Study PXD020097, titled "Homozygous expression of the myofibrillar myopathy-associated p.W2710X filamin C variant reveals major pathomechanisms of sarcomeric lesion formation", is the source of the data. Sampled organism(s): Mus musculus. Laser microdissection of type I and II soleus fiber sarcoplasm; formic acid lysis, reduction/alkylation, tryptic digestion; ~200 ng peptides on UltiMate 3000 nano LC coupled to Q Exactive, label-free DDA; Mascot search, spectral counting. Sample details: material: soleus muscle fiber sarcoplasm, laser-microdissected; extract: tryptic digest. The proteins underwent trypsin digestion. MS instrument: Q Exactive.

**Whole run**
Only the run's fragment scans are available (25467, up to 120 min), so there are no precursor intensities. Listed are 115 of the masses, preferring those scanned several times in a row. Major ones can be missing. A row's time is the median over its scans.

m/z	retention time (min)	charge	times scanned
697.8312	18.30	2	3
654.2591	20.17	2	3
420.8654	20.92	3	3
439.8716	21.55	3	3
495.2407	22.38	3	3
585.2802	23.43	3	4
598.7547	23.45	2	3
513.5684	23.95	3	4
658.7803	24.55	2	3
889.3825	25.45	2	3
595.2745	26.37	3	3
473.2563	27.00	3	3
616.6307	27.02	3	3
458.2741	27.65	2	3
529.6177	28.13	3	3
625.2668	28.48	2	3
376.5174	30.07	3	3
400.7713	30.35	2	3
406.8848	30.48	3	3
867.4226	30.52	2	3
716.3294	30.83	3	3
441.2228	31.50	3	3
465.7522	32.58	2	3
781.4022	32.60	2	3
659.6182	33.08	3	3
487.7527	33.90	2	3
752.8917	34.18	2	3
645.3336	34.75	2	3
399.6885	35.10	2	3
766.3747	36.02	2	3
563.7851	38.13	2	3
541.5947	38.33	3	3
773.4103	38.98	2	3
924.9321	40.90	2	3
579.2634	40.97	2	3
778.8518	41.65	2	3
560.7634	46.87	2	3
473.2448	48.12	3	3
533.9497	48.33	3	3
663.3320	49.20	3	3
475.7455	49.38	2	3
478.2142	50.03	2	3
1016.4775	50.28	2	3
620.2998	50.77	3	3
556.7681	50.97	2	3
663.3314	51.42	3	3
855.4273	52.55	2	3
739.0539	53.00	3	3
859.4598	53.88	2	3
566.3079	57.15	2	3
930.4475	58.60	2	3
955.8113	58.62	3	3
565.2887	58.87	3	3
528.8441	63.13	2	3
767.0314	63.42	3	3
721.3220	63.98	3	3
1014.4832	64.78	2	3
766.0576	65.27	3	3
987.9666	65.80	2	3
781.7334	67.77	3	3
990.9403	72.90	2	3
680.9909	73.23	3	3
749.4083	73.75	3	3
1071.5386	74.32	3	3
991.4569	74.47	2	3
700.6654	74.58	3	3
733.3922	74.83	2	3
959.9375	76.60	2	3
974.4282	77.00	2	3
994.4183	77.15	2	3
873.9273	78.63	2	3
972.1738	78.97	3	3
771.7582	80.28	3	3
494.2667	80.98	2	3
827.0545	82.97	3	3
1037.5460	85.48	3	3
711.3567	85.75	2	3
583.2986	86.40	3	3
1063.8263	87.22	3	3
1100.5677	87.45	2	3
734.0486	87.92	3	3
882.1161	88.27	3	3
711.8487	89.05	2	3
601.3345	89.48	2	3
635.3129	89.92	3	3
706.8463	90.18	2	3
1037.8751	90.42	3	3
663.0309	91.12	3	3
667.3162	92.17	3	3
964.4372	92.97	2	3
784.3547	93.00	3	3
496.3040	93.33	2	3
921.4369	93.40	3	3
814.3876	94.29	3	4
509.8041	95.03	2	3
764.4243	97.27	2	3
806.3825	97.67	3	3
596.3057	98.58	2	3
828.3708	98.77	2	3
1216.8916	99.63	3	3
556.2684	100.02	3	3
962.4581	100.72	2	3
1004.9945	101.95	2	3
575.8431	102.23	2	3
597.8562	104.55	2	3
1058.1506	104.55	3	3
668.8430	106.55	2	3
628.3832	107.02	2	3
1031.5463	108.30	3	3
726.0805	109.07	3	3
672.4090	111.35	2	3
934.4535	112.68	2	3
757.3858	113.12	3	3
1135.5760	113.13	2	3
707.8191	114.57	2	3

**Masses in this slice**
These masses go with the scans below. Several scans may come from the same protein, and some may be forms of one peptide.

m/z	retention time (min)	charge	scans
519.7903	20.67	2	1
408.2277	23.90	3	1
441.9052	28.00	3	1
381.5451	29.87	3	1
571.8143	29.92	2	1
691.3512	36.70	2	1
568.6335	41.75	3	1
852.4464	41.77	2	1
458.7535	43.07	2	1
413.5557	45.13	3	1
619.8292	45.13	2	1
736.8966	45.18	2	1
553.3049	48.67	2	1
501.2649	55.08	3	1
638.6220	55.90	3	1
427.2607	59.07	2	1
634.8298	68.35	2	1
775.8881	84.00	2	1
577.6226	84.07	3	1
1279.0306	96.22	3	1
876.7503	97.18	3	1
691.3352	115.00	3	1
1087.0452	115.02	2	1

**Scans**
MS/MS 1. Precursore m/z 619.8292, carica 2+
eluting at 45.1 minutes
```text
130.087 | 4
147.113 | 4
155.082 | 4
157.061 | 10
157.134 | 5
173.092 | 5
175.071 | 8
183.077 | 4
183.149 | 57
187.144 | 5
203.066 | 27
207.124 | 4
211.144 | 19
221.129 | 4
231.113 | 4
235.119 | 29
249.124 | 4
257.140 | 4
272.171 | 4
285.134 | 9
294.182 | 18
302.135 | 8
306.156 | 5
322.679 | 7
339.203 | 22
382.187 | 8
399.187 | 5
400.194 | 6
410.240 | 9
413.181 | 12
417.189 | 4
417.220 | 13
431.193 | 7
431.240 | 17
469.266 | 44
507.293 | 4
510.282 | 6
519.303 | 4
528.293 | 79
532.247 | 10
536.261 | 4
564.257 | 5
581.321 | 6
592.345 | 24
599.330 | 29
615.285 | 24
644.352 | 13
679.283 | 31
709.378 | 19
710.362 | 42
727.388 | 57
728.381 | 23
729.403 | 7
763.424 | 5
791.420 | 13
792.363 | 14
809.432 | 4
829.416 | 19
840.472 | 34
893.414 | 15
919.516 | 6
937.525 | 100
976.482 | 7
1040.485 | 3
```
Labelled peaks: 147.113: y1+ +K, 294.182: y2+ +F, 431.240: y3+ +H, 528.293: y4+ +P, 599.330: y5+ +A, 727.388: y6+ +Q, 840.472: y7+ +I, 937.525: y8+ +P, 469.266: y8++, 203.066: b2+ +SD, 302.135: b3+ +V, 399.187: b4+ +P, 130.087: y1-NH3+, 710.362: y6-NH3+, 510.282: y9-NH3++, 175.071: a2+, 183.149: internal PI-CO, 207.124: internal PH-CO, 211.144: internal PI, 235.119: internal PH, 257.140: internal HF-CO, 285.134: internal HF, 306.156: internal APH, 339.203: internal PIQ, 382.187: internal PHF, 410.240: internal PIQA, 507.293: internal PIQAP, 644.352: internal PIQAPH
Suggested sequence: SDVPIQAPHFK (almost certain, 99%)
Protein: Titin (Ttn, A2ASS6)
Probable co-eluting peptide: EAFTIM[Oxidation]DQNR, 2+, precursor 620.78. Ions: 417.220: y3+, 532.247: y4+, 679.283: y5+, 792.363: y6+, 893.414: y7+, 1040.485: y8+

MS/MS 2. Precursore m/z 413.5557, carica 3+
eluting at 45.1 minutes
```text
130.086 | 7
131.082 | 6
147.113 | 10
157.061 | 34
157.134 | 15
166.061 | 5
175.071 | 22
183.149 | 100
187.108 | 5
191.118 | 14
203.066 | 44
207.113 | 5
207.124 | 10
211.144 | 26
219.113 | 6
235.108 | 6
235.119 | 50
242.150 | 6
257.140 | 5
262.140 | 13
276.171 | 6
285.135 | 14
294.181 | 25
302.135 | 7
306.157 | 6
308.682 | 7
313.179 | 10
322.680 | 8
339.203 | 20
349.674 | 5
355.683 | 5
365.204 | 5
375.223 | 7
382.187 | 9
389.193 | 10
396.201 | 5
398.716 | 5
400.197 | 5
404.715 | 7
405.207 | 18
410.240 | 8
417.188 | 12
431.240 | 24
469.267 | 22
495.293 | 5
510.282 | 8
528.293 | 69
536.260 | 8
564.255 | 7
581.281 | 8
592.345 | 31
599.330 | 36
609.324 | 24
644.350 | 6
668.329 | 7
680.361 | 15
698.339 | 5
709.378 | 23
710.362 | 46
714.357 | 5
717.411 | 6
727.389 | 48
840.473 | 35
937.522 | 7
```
The same neutral mass as scan 1, in a different charge state and at about the same time. Recurring here: scan 1's y2+, y3+, y4+, y5+, y6+, y7+, y8+ and y8++.
Labelled peaks: 147.113: y1+ +K, 294.181: y2+ +F, 431.240: y3+ +H, 528.293: y4+ +P, 599.330: y5+ +A, 727.389: y6+ +Q, 840.473: y7+ +I, 937.522: y8+ +P, 469.267: y8++, 313.179: y8+++, 203.066: b2+ +SD, 302.135: b3+ +V, 130.086: y1-NH3+, 276.171: y2-H2O+, 710.362: y6-NH3+, 355.683: y6-NH3++, 510.282: y9-NH3++, 175.071: a2+, 306.157: internal APH, 339.203: internal PIQ, 382.187: internal PHF, 410.240: internal PIQA, 644.350: internal PIQAPH
Suggested sequence: SDVPIQAPHFK (almost certain, 99%)
Protein: Titin (Ttn, A2ASS6)

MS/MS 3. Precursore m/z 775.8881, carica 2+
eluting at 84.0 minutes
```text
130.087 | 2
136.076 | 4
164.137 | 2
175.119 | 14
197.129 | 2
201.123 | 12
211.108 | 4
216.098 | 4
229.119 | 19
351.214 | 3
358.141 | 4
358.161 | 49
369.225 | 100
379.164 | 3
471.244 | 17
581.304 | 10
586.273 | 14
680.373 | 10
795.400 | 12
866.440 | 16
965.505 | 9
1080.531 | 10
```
Labelled peaks: 175.119: y1+ +R, 369.225: y3+ +PP, 581.304: y5+ +PD, 680.373: y6+ +V, 795.400: y7+ +D, 866.440: y8+ +A, 965.505: y9+ +V, 1080.531: y10+ +D, 229.119: b2+ +[Formyl]-TV, 358.161: b3+ +E, 471.244: b4+ +L, 586.273: b5+ +D, 351.214: y3-H2O+, 211.108: b2-H2O+, 201.123: a2+, 197.129: internal VP
Suggested sequence: [Formyl]-TVELDVADVPDPPR (highly likely, 85%)
Protein: Titin (Ttn, A2ASS6)

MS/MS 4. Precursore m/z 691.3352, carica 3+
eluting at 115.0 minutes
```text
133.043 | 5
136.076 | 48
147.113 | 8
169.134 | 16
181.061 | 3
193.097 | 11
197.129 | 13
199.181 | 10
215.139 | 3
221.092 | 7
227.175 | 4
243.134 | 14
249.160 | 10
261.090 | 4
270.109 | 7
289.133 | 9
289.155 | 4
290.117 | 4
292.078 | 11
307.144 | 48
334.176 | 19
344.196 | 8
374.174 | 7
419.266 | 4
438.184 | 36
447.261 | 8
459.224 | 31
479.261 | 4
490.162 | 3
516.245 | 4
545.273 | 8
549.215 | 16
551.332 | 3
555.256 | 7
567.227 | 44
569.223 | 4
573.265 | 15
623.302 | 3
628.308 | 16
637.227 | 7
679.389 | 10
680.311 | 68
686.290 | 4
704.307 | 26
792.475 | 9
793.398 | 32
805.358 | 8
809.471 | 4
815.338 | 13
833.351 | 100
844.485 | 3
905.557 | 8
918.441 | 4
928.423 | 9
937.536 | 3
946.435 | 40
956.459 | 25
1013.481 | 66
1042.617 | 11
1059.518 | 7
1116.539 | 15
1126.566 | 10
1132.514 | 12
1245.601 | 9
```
Labelled peaks: 147.113: y1+ +K, 307.144: y2+ +C[Carbamidomethyl], 438.184: y3+ +M, 567.227: y4+ +E, 680.311: y5+ +I, 793.398: y6+ +I, 956.459: y7+ +Y, 1013.481: y8+ +G, 1126.566: y9+ +I, 197.129: b2+ +PV, 344.196: b3+ +F, 459.224: b4+ +D, 516.245: b5+ +G, 573.265: b6+ +G, 704.307: b7+ +M, 833.351: b8+ +E, 946.435: b9+ +I, 1059.518: b10+ +I, 1116.539: b11+ +G, 289.133: y2-H2O+, 290.117: y2-NH3+, 549.215: y4-H2O+, 555.256: b6-H2O+, 686.290: b7-H2O+, 815.338: b8-H2O+, 928.423: b9-H2O+, 169.134: a2+, 545.273: a6+, 805.358: a8+, 918.441: a9+, 193.097: internal GY-CO, 199.181: internal II-CO, 215.139: internal EI-CO, 221.092: internal GY, 227.175: internal II, 243.134: internal EI, 261.090: internal ME, 292.078: internal MC[Carbamidomethyl], 334.176: internal IGY, 374.174: internal MEI, 447.261: internal IIGY, 133.043: C(cam) immonium, 136.076: Y immonium
Suggested sequence: PVFDGGMEIIGYIIEMC[Carbamidomethyl]K (almost certain, 99%)
Protein: Titin (Ttn, A2ASS6)

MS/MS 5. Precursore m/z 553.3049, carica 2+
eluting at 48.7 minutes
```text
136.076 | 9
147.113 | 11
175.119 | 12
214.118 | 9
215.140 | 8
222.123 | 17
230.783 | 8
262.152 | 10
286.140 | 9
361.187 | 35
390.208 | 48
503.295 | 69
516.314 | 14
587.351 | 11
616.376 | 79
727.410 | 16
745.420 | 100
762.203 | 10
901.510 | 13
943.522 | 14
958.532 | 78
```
Labelled peaks: 175.119: y1+ +R, 262.152: y2+ +S, 390.208: y3+ +Q, 503.295: y4+ +I, 616.376: y5+ +L, 745.420: y6+ +E, 901.510: y7+ +K[Formyl], 958.532: y8+ +G, 361.187: b3+ +FGK[Formyl], 727.410: y6-H2O+, 214.118: internal GK[Formyl], 286.140: internal K[Formyl]E
Suggested sequence: FGK[Formyl]ELIQSR (highly likely, 90%)
Protein: Titin (Ttn, A2ASS6)

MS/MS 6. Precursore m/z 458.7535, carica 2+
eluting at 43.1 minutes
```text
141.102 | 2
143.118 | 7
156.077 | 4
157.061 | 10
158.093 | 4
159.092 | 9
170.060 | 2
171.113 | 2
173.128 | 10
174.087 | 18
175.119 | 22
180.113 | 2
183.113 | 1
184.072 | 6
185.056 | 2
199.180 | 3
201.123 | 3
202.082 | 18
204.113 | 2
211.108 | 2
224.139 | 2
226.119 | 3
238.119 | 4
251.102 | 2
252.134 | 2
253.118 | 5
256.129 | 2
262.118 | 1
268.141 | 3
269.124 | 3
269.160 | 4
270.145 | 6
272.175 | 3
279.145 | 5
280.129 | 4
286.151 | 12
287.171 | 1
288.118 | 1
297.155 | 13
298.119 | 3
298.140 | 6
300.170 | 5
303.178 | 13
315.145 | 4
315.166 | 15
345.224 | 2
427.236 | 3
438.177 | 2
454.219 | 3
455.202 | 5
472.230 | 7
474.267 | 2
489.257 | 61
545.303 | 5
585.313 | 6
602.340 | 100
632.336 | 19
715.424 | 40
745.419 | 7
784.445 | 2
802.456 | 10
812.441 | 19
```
Labelled peaks: 175.119: y1+ +R, 303.178: y2+ +Q, 489.257: y3+ +W, 602.340: y4+ +L, 715.424: y5+ +I, 802.456: y6+ +S, 202.082: b2+ +NS, 315.166: b3+ +I, 158.093: y1-NH3+, 286.151: y2-NH3+, 472.230: y3-NH3+, 585.313: y4-NH3+, 784.445: y6-H2O+, 184.072: b2-H2O+, 185.056: b2-NH3+, 297.155: b3-H2O+, 298.140: b3-NH3+, 174.087: a2+, 287.171: a3+, 173.128: internal SI-CO, 183.113: internal SI-H2O, 201.123: internal SI, 272.175: internal LW-CO, 300.170: internal LW, 315.145: internal WQ, 159.092: W immonium
Suggested sequence: NSILWQR (almost certain, 99%)
Protein: Titin (Ttn, A2ASS6)
Probable co-eluting peptide: GLLSAEVAR, 2+, precursor 458.27. Ions: 171.113: b2+, 345.224: y3+, 474.267: y4+, 545.303: y5+, 632.336: y6+, 745.419: y7+

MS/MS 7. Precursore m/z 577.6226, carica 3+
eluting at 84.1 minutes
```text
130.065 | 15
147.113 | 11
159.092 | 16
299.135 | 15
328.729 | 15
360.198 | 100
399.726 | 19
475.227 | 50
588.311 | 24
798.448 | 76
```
Labelled peaks: 360.198: y4+, 475.227: y5+ +D, 588.311: y6+ +L, 798.448: y8+ +PL, 399.726: y8++, 299.135: b4-H2O+, 159.092: W immonium
Suggested sequence: GSATLMWDAPLLDGGAR (highly likely, 90%)
Protein: Titin (Ttn, A2ASS6)

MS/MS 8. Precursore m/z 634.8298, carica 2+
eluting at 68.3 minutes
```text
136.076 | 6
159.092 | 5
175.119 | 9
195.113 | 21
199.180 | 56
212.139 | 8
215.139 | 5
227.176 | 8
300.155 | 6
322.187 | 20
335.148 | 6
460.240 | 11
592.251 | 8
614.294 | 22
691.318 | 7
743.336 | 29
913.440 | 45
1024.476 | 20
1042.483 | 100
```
Labelled peaks: 175.119: y1+ +R, 322.187: y2+ +F, 614.294: y4+ +YE, 743.336: y5+ +E, 913.440: y7+ +GL, 1042.483: y8+ +E, 227.176: b2+ +LI, 1024.476: y8-H2O+, 199.180: a2+, 300.155: internal IEG, 136.076: Y immonium
Suggested sequence: LIEGLEYEFR (almost certain, 99%)
Protein: Titin (Ttn, A2ASS6)

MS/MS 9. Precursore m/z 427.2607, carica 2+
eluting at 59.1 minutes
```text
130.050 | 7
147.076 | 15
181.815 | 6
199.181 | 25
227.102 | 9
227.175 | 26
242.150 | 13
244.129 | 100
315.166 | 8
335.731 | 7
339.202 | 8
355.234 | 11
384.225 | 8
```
Labelled peaks: 147.076: y1+ +Q, 244.129: y2+ +P, 315.166: y3+ +A, 227.175: b2+ +LL, 130.050: y1-NH3+, 227.102: y2-NH3+, 199.181: a2+, 242.150: internal LQ, 355.234: internal LLQ, 384.225: internal LQAA
Suggested sequence: LLLQAAPQ (almost certain, 98%)
Protein: Titin (Ttn, A2ASS6)

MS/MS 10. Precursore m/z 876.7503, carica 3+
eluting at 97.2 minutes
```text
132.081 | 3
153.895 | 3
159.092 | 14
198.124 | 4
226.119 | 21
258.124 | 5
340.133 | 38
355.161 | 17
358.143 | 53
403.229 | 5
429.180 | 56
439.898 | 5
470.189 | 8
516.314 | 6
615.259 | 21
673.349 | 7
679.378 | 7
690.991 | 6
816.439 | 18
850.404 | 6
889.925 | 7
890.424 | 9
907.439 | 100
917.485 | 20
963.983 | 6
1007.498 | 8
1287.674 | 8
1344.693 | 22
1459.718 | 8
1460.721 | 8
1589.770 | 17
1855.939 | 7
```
Labelled peaks: 403.229: y3+ +VER, 516.314: y4+ +I, 679.378: y5+ +Y, 816.439: y6+ +H, 917.485: y7+ +T, 1287.674: y11+, 1344.693: y12+ +G, 1459.718: y13+ +D, 907.439: y16++ +PQE, 963.983: y17++ +L, 1007.498: y18++ +S, 358.143: b3+ +C[Pyro-carbamidomethyl]TL, 429.180: b4+ +A, 615.259: b5+ +W, 850.404: y15-NH3++, 340.133: b3-H2O+, 198.124: internal PQ-CO, 226.119: internal PQ, 258.124: internal AW, 355.161: internal PQE, 470.189: internal PQED, 159.092: W immonium, 1460.721: y13+ iso1
Suggested sequence: C[Pyro-carbamidomethyl]TLAWSLPQEDGGAEITHYIVER (more likely than not, 70%)
Protein: Titin (Ttn, A2ASS6), if the peptide is right

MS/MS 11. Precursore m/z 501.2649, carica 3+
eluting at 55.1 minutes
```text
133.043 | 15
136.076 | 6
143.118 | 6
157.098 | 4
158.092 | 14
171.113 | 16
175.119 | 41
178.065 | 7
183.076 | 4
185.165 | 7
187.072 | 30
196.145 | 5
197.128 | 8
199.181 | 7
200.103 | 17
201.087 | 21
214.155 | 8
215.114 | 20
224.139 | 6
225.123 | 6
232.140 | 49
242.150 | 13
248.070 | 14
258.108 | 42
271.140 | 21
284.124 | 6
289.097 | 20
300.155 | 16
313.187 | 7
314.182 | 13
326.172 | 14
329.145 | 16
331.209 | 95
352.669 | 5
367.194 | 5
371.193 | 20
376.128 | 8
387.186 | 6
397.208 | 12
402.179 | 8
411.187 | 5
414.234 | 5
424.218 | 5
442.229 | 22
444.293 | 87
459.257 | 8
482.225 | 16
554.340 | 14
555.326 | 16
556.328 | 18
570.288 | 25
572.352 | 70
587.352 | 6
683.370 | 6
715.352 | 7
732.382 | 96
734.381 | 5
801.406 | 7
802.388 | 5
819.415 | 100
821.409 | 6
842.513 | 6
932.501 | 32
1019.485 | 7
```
Labelled peaks: 175.119: y1+ +R, 232.140: y2+ +G, 331.209: y3+ +V, 444.293: y4+ +I, 572.352: y5+ +Q, 732.382: y6+ +C[Carbamidomethyl], 819.415: y7+ +S, 932.501: y8+ +L, 171.113: b2+ +LG, 300.155: b3+ +E, 371.193: b4+ +A, 442.229: b5+ +A, 570.288: b6+ +Q, 683.370: b7+ +L, 158.092: y1-NH3+, 215.114: y2-NH3+, 314.182: y3-NH3+, 555.326: y5-NH3+, 715.352: y6-NH3+, 801.406: y7-H2O+, 802.388: y7-NH3+, 424.218: b5-H2O+, 143.118: a2+, 414.234: a5+, 157.098: internal VG, 183.076: internal EA-H2O, 187.072: internal GE, 200.103: internal AQ, 201.087: internal EA, 214.155: internal QL-CO, 242.150: internal QL, 248.070: internal SC[Carbamidomethyl], 258.108: internal GEA, 271.140: internal AAQ, 289.097: internal C[Carbamidomethyl]Q, 313.187: internal AQL, 329.145: internal GEAA, 376.128: internal SC[Carbamidomethyl]Q, 402.179: internal C[Carbamidomethyl]QI, 133.043: C(cam) immonium
Suggested sequence: LGEAAQLSC[Carbamidomethyl]QIVGR (almost certain, 99%)
Protein: Titin (Ttn, A2ASS6)

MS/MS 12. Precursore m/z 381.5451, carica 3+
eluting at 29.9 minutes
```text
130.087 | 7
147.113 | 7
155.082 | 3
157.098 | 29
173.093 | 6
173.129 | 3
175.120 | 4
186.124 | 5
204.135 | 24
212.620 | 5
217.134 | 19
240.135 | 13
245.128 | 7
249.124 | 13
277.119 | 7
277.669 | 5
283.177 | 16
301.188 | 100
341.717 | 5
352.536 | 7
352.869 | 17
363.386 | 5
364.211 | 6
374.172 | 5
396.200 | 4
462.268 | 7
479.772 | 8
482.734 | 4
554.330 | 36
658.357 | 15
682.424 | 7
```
Labelled peaks: 147.113: y1+ +K, 204.135: y2+ +G, 301.188: y3+ +P, 554.330: y6+ +PGV, 277.669: y6++, 682.424: y7+ +K, 341.717: y7++, 479.772: y9++ +FE, 352.536: y10+++ +P, 130.087: y1-NH3+, 186.124: y2-H2O+, 283.177: y3-H2O+, 157.098: a2+, 155.082: internal PG, 217.134: internal PF-CO, 245.128: internal PF, 249.124: internal FE-CO, 277.119: internal FE, 374.172: internal PFE
Suggested sequence: SPFEKPGVPGK (almost certain, 99%)
Protein: Titin (Ttn, A2ASS6)

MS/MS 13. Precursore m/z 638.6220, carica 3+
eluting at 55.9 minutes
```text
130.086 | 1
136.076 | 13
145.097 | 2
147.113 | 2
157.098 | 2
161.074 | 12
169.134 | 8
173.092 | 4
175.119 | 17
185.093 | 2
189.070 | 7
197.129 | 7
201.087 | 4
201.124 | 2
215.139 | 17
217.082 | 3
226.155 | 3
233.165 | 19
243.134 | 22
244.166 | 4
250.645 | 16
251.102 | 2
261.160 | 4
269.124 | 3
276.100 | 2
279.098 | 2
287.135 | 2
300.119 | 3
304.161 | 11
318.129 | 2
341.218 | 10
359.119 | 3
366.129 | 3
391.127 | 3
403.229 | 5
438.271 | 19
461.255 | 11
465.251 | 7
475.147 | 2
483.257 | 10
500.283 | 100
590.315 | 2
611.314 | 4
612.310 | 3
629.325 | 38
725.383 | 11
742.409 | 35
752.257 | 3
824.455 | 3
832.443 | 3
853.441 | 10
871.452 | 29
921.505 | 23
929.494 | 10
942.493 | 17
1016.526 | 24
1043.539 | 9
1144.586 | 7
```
Labelled peaks: 175.119: y1+ +R, 304.161: y2+ +E, 403.229: y3+ +V, 500.283: y4+ +P, 250.645: y4++, 629.325: y5+ +E, 742.409: y6+ +I, 871.452: y7+ +E, 942.493: y8+ +A, 1043.539: y9+ +T, 1144.586: y10+ +T, 189.070: b2+ +GM, 276.100: b3+ +S, 391.127: b4+ +D, 287.135: y2-NH3+, 483.257: y4-NH3+, 611.314: y5-H2O+, 725.383: y6-NH3+, 853.441: y7-H2O+, 752.257: b7-H2O+, 161.074: a2+, 145.097: internal TA-CO, 169.134: internal PV-CO, 173.092: internal TA, 197.129: internal PV, 201.087: internal AE, 215.139: internal EI-CO, 217.082: internal SE, 243.134: internal EI, 251.102: internal YS, 279.098: internal DY, 300.119: internal SET-H2O, 318.129: internal SET, 366.129: internal SDY, 136.076: Y immonium
Suggested sequence: GMSDYSETTAEIEPVER (almost certain, 99%)
Protein: Titin (Ttn, A2ASS6)
Probable co-eluting peptide: FISPLEDQTVK, 2+, precursor 638.84. Ions: 147.113: y1+, 261.160: b2+, 590.315: y5+, 832.443: y7+, 929.494: y8+, 1016.526: y9+

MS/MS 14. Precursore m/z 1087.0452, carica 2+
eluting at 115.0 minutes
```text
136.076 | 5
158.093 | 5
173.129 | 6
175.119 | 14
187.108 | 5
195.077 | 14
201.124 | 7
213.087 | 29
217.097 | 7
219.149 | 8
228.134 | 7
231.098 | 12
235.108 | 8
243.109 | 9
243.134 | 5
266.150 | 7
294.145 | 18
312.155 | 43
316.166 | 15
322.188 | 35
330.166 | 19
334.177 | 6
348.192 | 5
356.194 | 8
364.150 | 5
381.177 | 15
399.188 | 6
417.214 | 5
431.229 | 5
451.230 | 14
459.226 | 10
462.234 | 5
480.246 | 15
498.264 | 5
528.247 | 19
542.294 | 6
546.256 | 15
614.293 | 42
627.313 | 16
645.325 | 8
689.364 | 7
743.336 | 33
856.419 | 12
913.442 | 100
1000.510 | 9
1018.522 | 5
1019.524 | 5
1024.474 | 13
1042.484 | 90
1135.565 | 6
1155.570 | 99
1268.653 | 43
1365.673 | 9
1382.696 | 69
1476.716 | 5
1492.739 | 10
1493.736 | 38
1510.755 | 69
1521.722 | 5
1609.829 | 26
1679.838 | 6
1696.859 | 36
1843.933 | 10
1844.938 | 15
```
Compared with scan 8, this peptide measures about 904.43 Da heavier. The peaks in common include scan 8's y1+, y2+, y4+, y5+, y7+ and y8+.
Labelled peaks: 175.119: y1+ +R, 322.188: y2+ +F, 451.230: y3+ +E, 614.293: y4+ +Y, 743.336: y5+ +E, 856.419: y6+ +L, 913.442: y7+ +G, 1042.484: y8+ +E, 1155.570: y9+ +I, 1268.653: y10+ +L, 1382.696: y11+ +N, 1510.755: y12+ +Q, 1609.829: y13+ +V, 1696.859: y14+ +S, 1843.933: y15+ +F, 231.098: b2+ +ET, 330.166: b3+ +V, 1018.522: b9+, 158.093: y1-NH3+, 1024.474: y8-H2O+, 1365.673: y11-NH3+, 1492.739: y12-H2O+, 1493.736: y12-NH3+, 1679.838: y14-NH3+, 213.087: b2-H2O+, 312.155: b3-H2O+, 459.226: b4-H2O+, 546.256: b5-H2O+, 645.325: b6-H2O+, 1000.510: b9-H2O+, 173.129: internal TV-CO, 187.108: internal SV, 201.124: internal TV, 217.097: internal FS-H2O, 228.134: internal VQ, 235.108: internal FS, 243.109: internal QN, 243.134: internal IE, 316.166: internal VFS-H2O, 334.177: internal VFS, 348.192: internal TVF, 356.194: internal QNL, 462.234: internal FSVQ, 136.076: Y immonium, 1019.524: b9+ iso1, 1844.938: y15+ iso1
Suggested sequence: ETVFSVQNLIEGLEYEFR (almost certain, 99%)
Protein: Titin (Ttn, A2ASS6)

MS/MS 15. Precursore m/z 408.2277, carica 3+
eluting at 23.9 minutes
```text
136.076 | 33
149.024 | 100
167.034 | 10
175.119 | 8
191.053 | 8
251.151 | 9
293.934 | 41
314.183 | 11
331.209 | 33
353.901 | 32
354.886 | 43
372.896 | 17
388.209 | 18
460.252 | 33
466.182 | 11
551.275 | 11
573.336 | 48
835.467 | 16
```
Labelled peaks: 175.119: y1+ +R, 331.209: y2+ +K[Formyl], 460.252: y3+ +E, 573.336: y4+ +I, 835.467: y6+ +YV, 251.151: b2+ +IH, 388.209: b3+ +H, 551.275: b4+ +Y, 314.183: y2-NH3+, 136.076: Y immonium
Suggested sequence: IHHYVIEK[Formyl]R (highly likely, 90%)
Protein: Titin (Ttn, A2ASS6)

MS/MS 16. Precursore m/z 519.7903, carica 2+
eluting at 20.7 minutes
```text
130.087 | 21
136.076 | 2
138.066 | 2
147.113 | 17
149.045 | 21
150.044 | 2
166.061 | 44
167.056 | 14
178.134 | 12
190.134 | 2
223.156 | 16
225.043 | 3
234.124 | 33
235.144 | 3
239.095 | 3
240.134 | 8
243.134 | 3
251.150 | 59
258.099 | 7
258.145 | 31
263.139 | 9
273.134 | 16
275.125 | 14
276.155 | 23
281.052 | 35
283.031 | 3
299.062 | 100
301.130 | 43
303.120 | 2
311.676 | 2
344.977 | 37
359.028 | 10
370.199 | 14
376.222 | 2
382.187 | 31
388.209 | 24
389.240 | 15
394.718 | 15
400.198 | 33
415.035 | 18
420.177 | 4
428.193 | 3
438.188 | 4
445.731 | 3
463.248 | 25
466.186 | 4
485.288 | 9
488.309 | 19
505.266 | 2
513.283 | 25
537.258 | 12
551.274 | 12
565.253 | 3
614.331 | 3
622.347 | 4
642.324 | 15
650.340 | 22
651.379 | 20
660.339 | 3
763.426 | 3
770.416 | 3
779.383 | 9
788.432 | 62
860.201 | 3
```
Against scan 15, this peptide measures about 184.10 Da lighter. The peaks in common include that scan's b2+, b3+ and b4+. Moved by the same mass: scan 15's y2+ to 147.113 (y1+ here), y3+ to 276.155 (y2+ here), y4+ to 389.240 (y3+ here).
Labelled peaks: 147.113: y1+ +K, 276.155: y2+ +E, 389.240: y3+ +I, 488.309: y4+ +V, 788.432: y6+ +HY, 394.718: y6++, 463.248: y7++ +H, 251.150: b2+ +IH, 388.209: b3+ +H, 551.274: b4+ +Y, 650.340: b5+ +V, 763.426: b6+ +I, 130.087: y1-NH3+, 258.145: y2-H2O+, 770.416: y6-H2O+, 370.199: b3-H2O+, 223.156: a2+, 622.347: a5+, 376.222: internal YVI, 400.198: internal HYV, 438.188: internal HHY, 505.266: internal YVIE, 513.283: internal HYVI, 537.258: internal HHYV, 136.076: Y immonium
Suggested sequence: IHHYVIEK (almost certain, 99%)
Protein: Titin (Ttn, A2ASS6)

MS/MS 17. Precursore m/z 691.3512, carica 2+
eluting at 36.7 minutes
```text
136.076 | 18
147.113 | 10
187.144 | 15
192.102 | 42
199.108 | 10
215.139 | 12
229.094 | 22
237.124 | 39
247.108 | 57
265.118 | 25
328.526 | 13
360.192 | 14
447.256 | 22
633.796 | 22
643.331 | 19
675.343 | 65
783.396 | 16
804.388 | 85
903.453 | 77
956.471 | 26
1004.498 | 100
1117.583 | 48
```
Labelled peaks: 147.113: y1+ +K, 447.256: y4+ +SGK[Formyl], 675.343: y6+ +NN, 804.388: y7+ +E, 903.453: y8+ +V, 1004.498: y9+ +T, 1117.583: y10+ +L, 265.118: b2+ +YT, 247.108: b2-H2O+, 360.192: b3-H2O+, 237.124: a2+, 187.144: internal TL-CO, 215.139: internal TL, 229.094: internal NN, 136.076: Y immonium
Suggested sequence: YTLTVENNSGK[Formyl]K (more likely than not, 80%)
Protein: Titin (Ttn, A2ASS6), if the peptide is right

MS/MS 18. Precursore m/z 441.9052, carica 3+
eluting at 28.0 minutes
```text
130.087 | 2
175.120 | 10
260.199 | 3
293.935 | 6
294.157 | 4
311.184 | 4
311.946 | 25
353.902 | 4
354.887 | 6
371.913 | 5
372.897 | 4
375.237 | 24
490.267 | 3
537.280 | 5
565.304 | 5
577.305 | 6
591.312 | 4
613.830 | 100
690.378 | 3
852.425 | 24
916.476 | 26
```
Labelled peaks: 175.120: y1+ +R, 375.237: y3+ +VT, 490.267: y4+ +D, 591.312: y5+ +T, 690.378: y6+ +V, 916.476: y8+ +PE, 565.304: y10++ +GR, 613.830: y11++ +P, 311.184: internal PGR, 537.280: internal PGRPE
Suggested sequence: PPGRPEVTDVTR (almost certain, 99%)
Protein: Titin (Ttn, A2ASS6)

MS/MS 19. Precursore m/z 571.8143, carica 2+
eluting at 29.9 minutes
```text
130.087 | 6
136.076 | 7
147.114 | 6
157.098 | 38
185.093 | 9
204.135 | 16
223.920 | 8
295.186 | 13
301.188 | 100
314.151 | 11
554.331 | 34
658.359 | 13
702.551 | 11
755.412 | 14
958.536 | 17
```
The same neutral mass as scan 12, at another charge and at about the same time. Recurring here: that scan's y1+, y2+, y3+ and y6+.
Labelled peaks: 147.114: y1+ +K, 204.135: y2+ +G, 301.188: y3+ +P, 554.331: y6+ +PGV, 958.536: y9+ +FEK, 185.093: b2+ +SP, 130.087: y1-NH3+, 314.151: b3-H2O+, 157.098: a2+
Suggested sequence: SPFEKPGVPGK (almost certain, 99%)
Protein: Titin (Ttn, A2ASS6)

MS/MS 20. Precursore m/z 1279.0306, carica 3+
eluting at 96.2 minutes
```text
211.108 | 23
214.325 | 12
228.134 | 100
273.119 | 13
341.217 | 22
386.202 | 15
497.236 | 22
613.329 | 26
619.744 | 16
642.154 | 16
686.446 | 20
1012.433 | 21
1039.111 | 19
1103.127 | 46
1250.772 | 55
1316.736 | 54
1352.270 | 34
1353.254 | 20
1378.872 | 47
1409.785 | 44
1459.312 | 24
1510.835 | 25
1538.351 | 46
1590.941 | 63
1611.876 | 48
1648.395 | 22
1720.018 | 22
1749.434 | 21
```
Labelled peaks: 686.446: y6+, 1250.772: y12+, 1378.872: y13+ +K, 1590.941: y15+ +PD, 1316.736: y24++, 1352.270: y25++ +A, 1409.785: y26++ +D, 1459.312: y27++ +V, 1538.351: y29++ +GT, 1611.876: y30++ +F, 228.134: b2+ +VQ, 341.217: b3+ +L, 613.329: b6+ +SNA, 211.108: b2-NH3+, 273.119: internal SNA, 386.202: internal LSNA
Suggested sequence: VQLSNAFGTVDATLDVEIQDKPDKPTGPIVIEALLK (highly likely, 90%)
Protein: Titin (Ttn, A2ASS6)

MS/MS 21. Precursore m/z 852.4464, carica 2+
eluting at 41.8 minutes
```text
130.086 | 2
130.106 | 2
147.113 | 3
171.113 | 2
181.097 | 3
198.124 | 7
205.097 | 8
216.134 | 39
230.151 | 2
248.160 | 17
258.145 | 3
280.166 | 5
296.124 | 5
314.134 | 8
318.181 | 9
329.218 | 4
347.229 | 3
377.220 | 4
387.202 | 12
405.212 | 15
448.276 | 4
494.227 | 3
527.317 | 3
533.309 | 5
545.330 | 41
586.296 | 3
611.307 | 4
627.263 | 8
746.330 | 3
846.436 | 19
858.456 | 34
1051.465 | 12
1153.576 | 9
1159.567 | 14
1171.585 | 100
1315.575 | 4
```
Labelled peaks: 147.113: y1+ +K, 248.160: y2+ +T, 347.229: y3+ +V, 448.276: y4+ +T, 545.330: y5+ +P, 858.456: y8+ +PSE, 1171.585: y11+ +PSE, 586.296: y11++, 205.097: b2+ +FG, 318.181: b3+ +L, 405.212: b4+ +S, 533.309: b5+ +K, 846.436: b8+ +PSE, 1159.567: b11+ +PSE, 130.086: y1-NH3+, 230.151: y2-H2O+, 329.218: y3-H2O+, 527.317: y5-H2O+, 1153.576: y11-H2O+, 387.202: b4-H2O+, 377.220: a4+, 171.113: internal GL, 198.124: internal SK-H2O, 216.134: internal SK, 258.145: internal GLS, 296.124: internal PSE-H2O, 314.134: internal PSE, 611.307: internal PSEPTV, 627.263: internal PSEPSE
Suggested sequence: FGLSKPSEPSEPTVTK (almost certain, 99%)
Protein: Titin (Ttn, A2ASS6)

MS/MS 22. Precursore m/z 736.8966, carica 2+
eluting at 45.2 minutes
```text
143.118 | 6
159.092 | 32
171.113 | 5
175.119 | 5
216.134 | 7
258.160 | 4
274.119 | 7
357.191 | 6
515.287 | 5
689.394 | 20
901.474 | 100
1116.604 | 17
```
Labelled peaks: 175.119: y1+ +R, 689.394: y6+, 901.474: y8+ +PD, 515.287: y9++ +K, 1116.604: y10+ +S, 171.113: b2+ +AV, 357.191: b3+ +W, 143.118: a2+, 216.134: internal SK, 274.119: internal WS, 159.092: W immonium
Suggested sequence: AVWSKPDSNLSIR (almost certain, 99%)
Protein: Titin (Ttn, A2ASS6)

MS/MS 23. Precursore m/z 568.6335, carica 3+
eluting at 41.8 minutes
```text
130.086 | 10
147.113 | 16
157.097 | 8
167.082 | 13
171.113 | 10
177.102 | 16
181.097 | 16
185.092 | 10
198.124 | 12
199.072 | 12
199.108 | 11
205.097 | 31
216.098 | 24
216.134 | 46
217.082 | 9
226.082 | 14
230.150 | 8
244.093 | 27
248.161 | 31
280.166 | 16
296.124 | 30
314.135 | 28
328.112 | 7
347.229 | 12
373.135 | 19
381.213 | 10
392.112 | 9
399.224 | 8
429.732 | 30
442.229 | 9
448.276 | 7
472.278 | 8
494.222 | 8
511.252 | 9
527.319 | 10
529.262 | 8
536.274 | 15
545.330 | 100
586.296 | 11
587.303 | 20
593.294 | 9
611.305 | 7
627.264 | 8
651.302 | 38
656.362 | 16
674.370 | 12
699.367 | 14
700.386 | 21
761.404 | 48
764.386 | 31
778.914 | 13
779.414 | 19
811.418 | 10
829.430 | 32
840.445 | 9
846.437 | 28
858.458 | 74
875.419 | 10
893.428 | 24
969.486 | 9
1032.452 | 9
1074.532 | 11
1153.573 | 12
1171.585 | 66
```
The same neutral mass as scan 21, in a different charge state and at about the same time. Shared peaks include scan 21's y1+, y2+, y3+, y4+, y5+, y8+, y11+ and y11++.
Labelled peaks: 147.113: y1+ +K, 248.161: y2+ +T, 347.229: y3+ +V, 448.276: y4+ +T, 545.330: y5+ +P, 674.370: y6+ +E, 761.404: y7+ +S, 858.458: y8+ +P, 429.732: y8++, 1074.532: y10+ +SE, 1171.585: y11+ +P, 586.296: y11++, 778.914: y15++, 205.097: b2+ +FG, 846.437: b8+, 130.086: y1-NH3+, 230.150: y2-H2O+, 527.319: y5-H2O+, 656.362: y6-H2O+, 840.445: y8-H2O+, 969.486: y9-H2O+, 529.262: y10-NH3++, 1153.573: y11-H2O+, 177.102: a2+, 157.097: internal PS-CO, 167.082: internal PS-H2O, 171.113: internal GL, 181.097: internal PT-H2O, 185.092: internal PS, 198.124: internal SK-H2O, 199.072: internal SE-H2O, 199.108: internal PT, 216.134: internal SK, 217.082: internal SE, 296.124: internal PSE-H2O, 314.135: internal PSE, 399.224: internal PTVT, 442.229: internal KPSE, 611.305: internal PSEPTV, 627.264: internal PSEPSE, 779.414: y15++ iso1
Suggested sequence: FGLSKPSEPSEPTVTK (almost certain, 99%)
Protein: Titin (Ttn, A2ASS6)
Probable co-eluting peptide: NEEIDEM[Oxidation]IK, 2+, precursor 568.76. Ions: 244.093: b2+, 373.135: b3+, 536.274: y4+, 651.302: y5+, 764.386: y6+, 893.428: y7+

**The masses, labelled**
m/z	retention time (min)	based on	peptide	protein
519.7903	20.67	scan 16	IHHYVIEK	Ttn
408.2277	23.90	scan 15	IHHYVIEK[Formyl]R	Ttn
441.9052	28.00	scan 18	PPGRPEVTDVTR	Ttn
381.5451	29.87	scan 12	SPFEKPGVPGK	Ttn
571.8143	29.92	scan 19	SPFEKPGVPGK	Ttn
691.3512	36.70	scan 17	YTLTVENNSGK[Formyl]K (uncertain)	Ttn, if the peptide is right
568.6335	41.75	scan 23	FGLSKPSEPSEPTVTK	Ttn
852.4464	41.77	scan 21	FGLSKPSEPSEPTVTK	Ttn
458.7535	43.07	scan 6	NSILWQR	Ttn
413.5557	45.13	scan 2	SDVPIQAPHFK	Ttn
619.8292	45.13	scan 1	SDVPIQAPHFK	Ttn
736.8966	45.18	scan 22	AVWSKPDSNLSIR	Ttn
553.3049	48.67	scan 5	FGK[Formyl]ELIQSR	Ttn
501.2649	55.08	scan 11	LGEAAQLSC[Carbamidomethyl]QIVGR	Ttn
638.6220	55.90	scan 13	GMSDYSETTAEIEPVER	Ttn
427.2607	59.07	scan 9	LLLQAAPQ	Ttn
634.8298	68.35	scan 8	LIEGLEYEFR	Ttn
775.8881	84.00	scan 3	[Formyl]-TVELDVADVPDPPR	Ttn
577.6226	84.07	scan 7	GSATLMWDAPLLDGGAR	Ttn
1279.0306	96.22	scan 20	VQLSNAFGTVDATLDVEIQDKPDKPTGPIVIEALLK	Ttn
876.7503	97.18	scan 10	C[Pyro-carbamidomethyl]TLAWSLPQEDGGAEITHYIVER (uncertain)	Ttn, if the peptide is right
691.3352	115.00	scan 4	PVFDGGMEIIGYIIEMC[Carbamidomethyl]K	Ttn
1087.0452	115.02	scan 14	ETVFSVQNLIEGLEYEFR	Ttn

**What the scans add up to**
- Scans 1, 2, 3, 4, 5, 6, 7, 8, 9, 11, 12, 13, 14, 15, 16, 18, 19, 20, 21, 22 and 23: 18 peptides of Titin (Ttn, A2ASS6). These scans cover residues 29588-29594, 30066-30083, 30178-30190, 30252-30277, 30730-30741, 31213-31229, 32335-32348, 32358-32366, 32409-32416, 32491-32526, 32609-32619, 32670-32687, 32710-32720, 32902-32915 and 32989-33004 of its 35213 residues. Scans 10 and 17 may belong here too.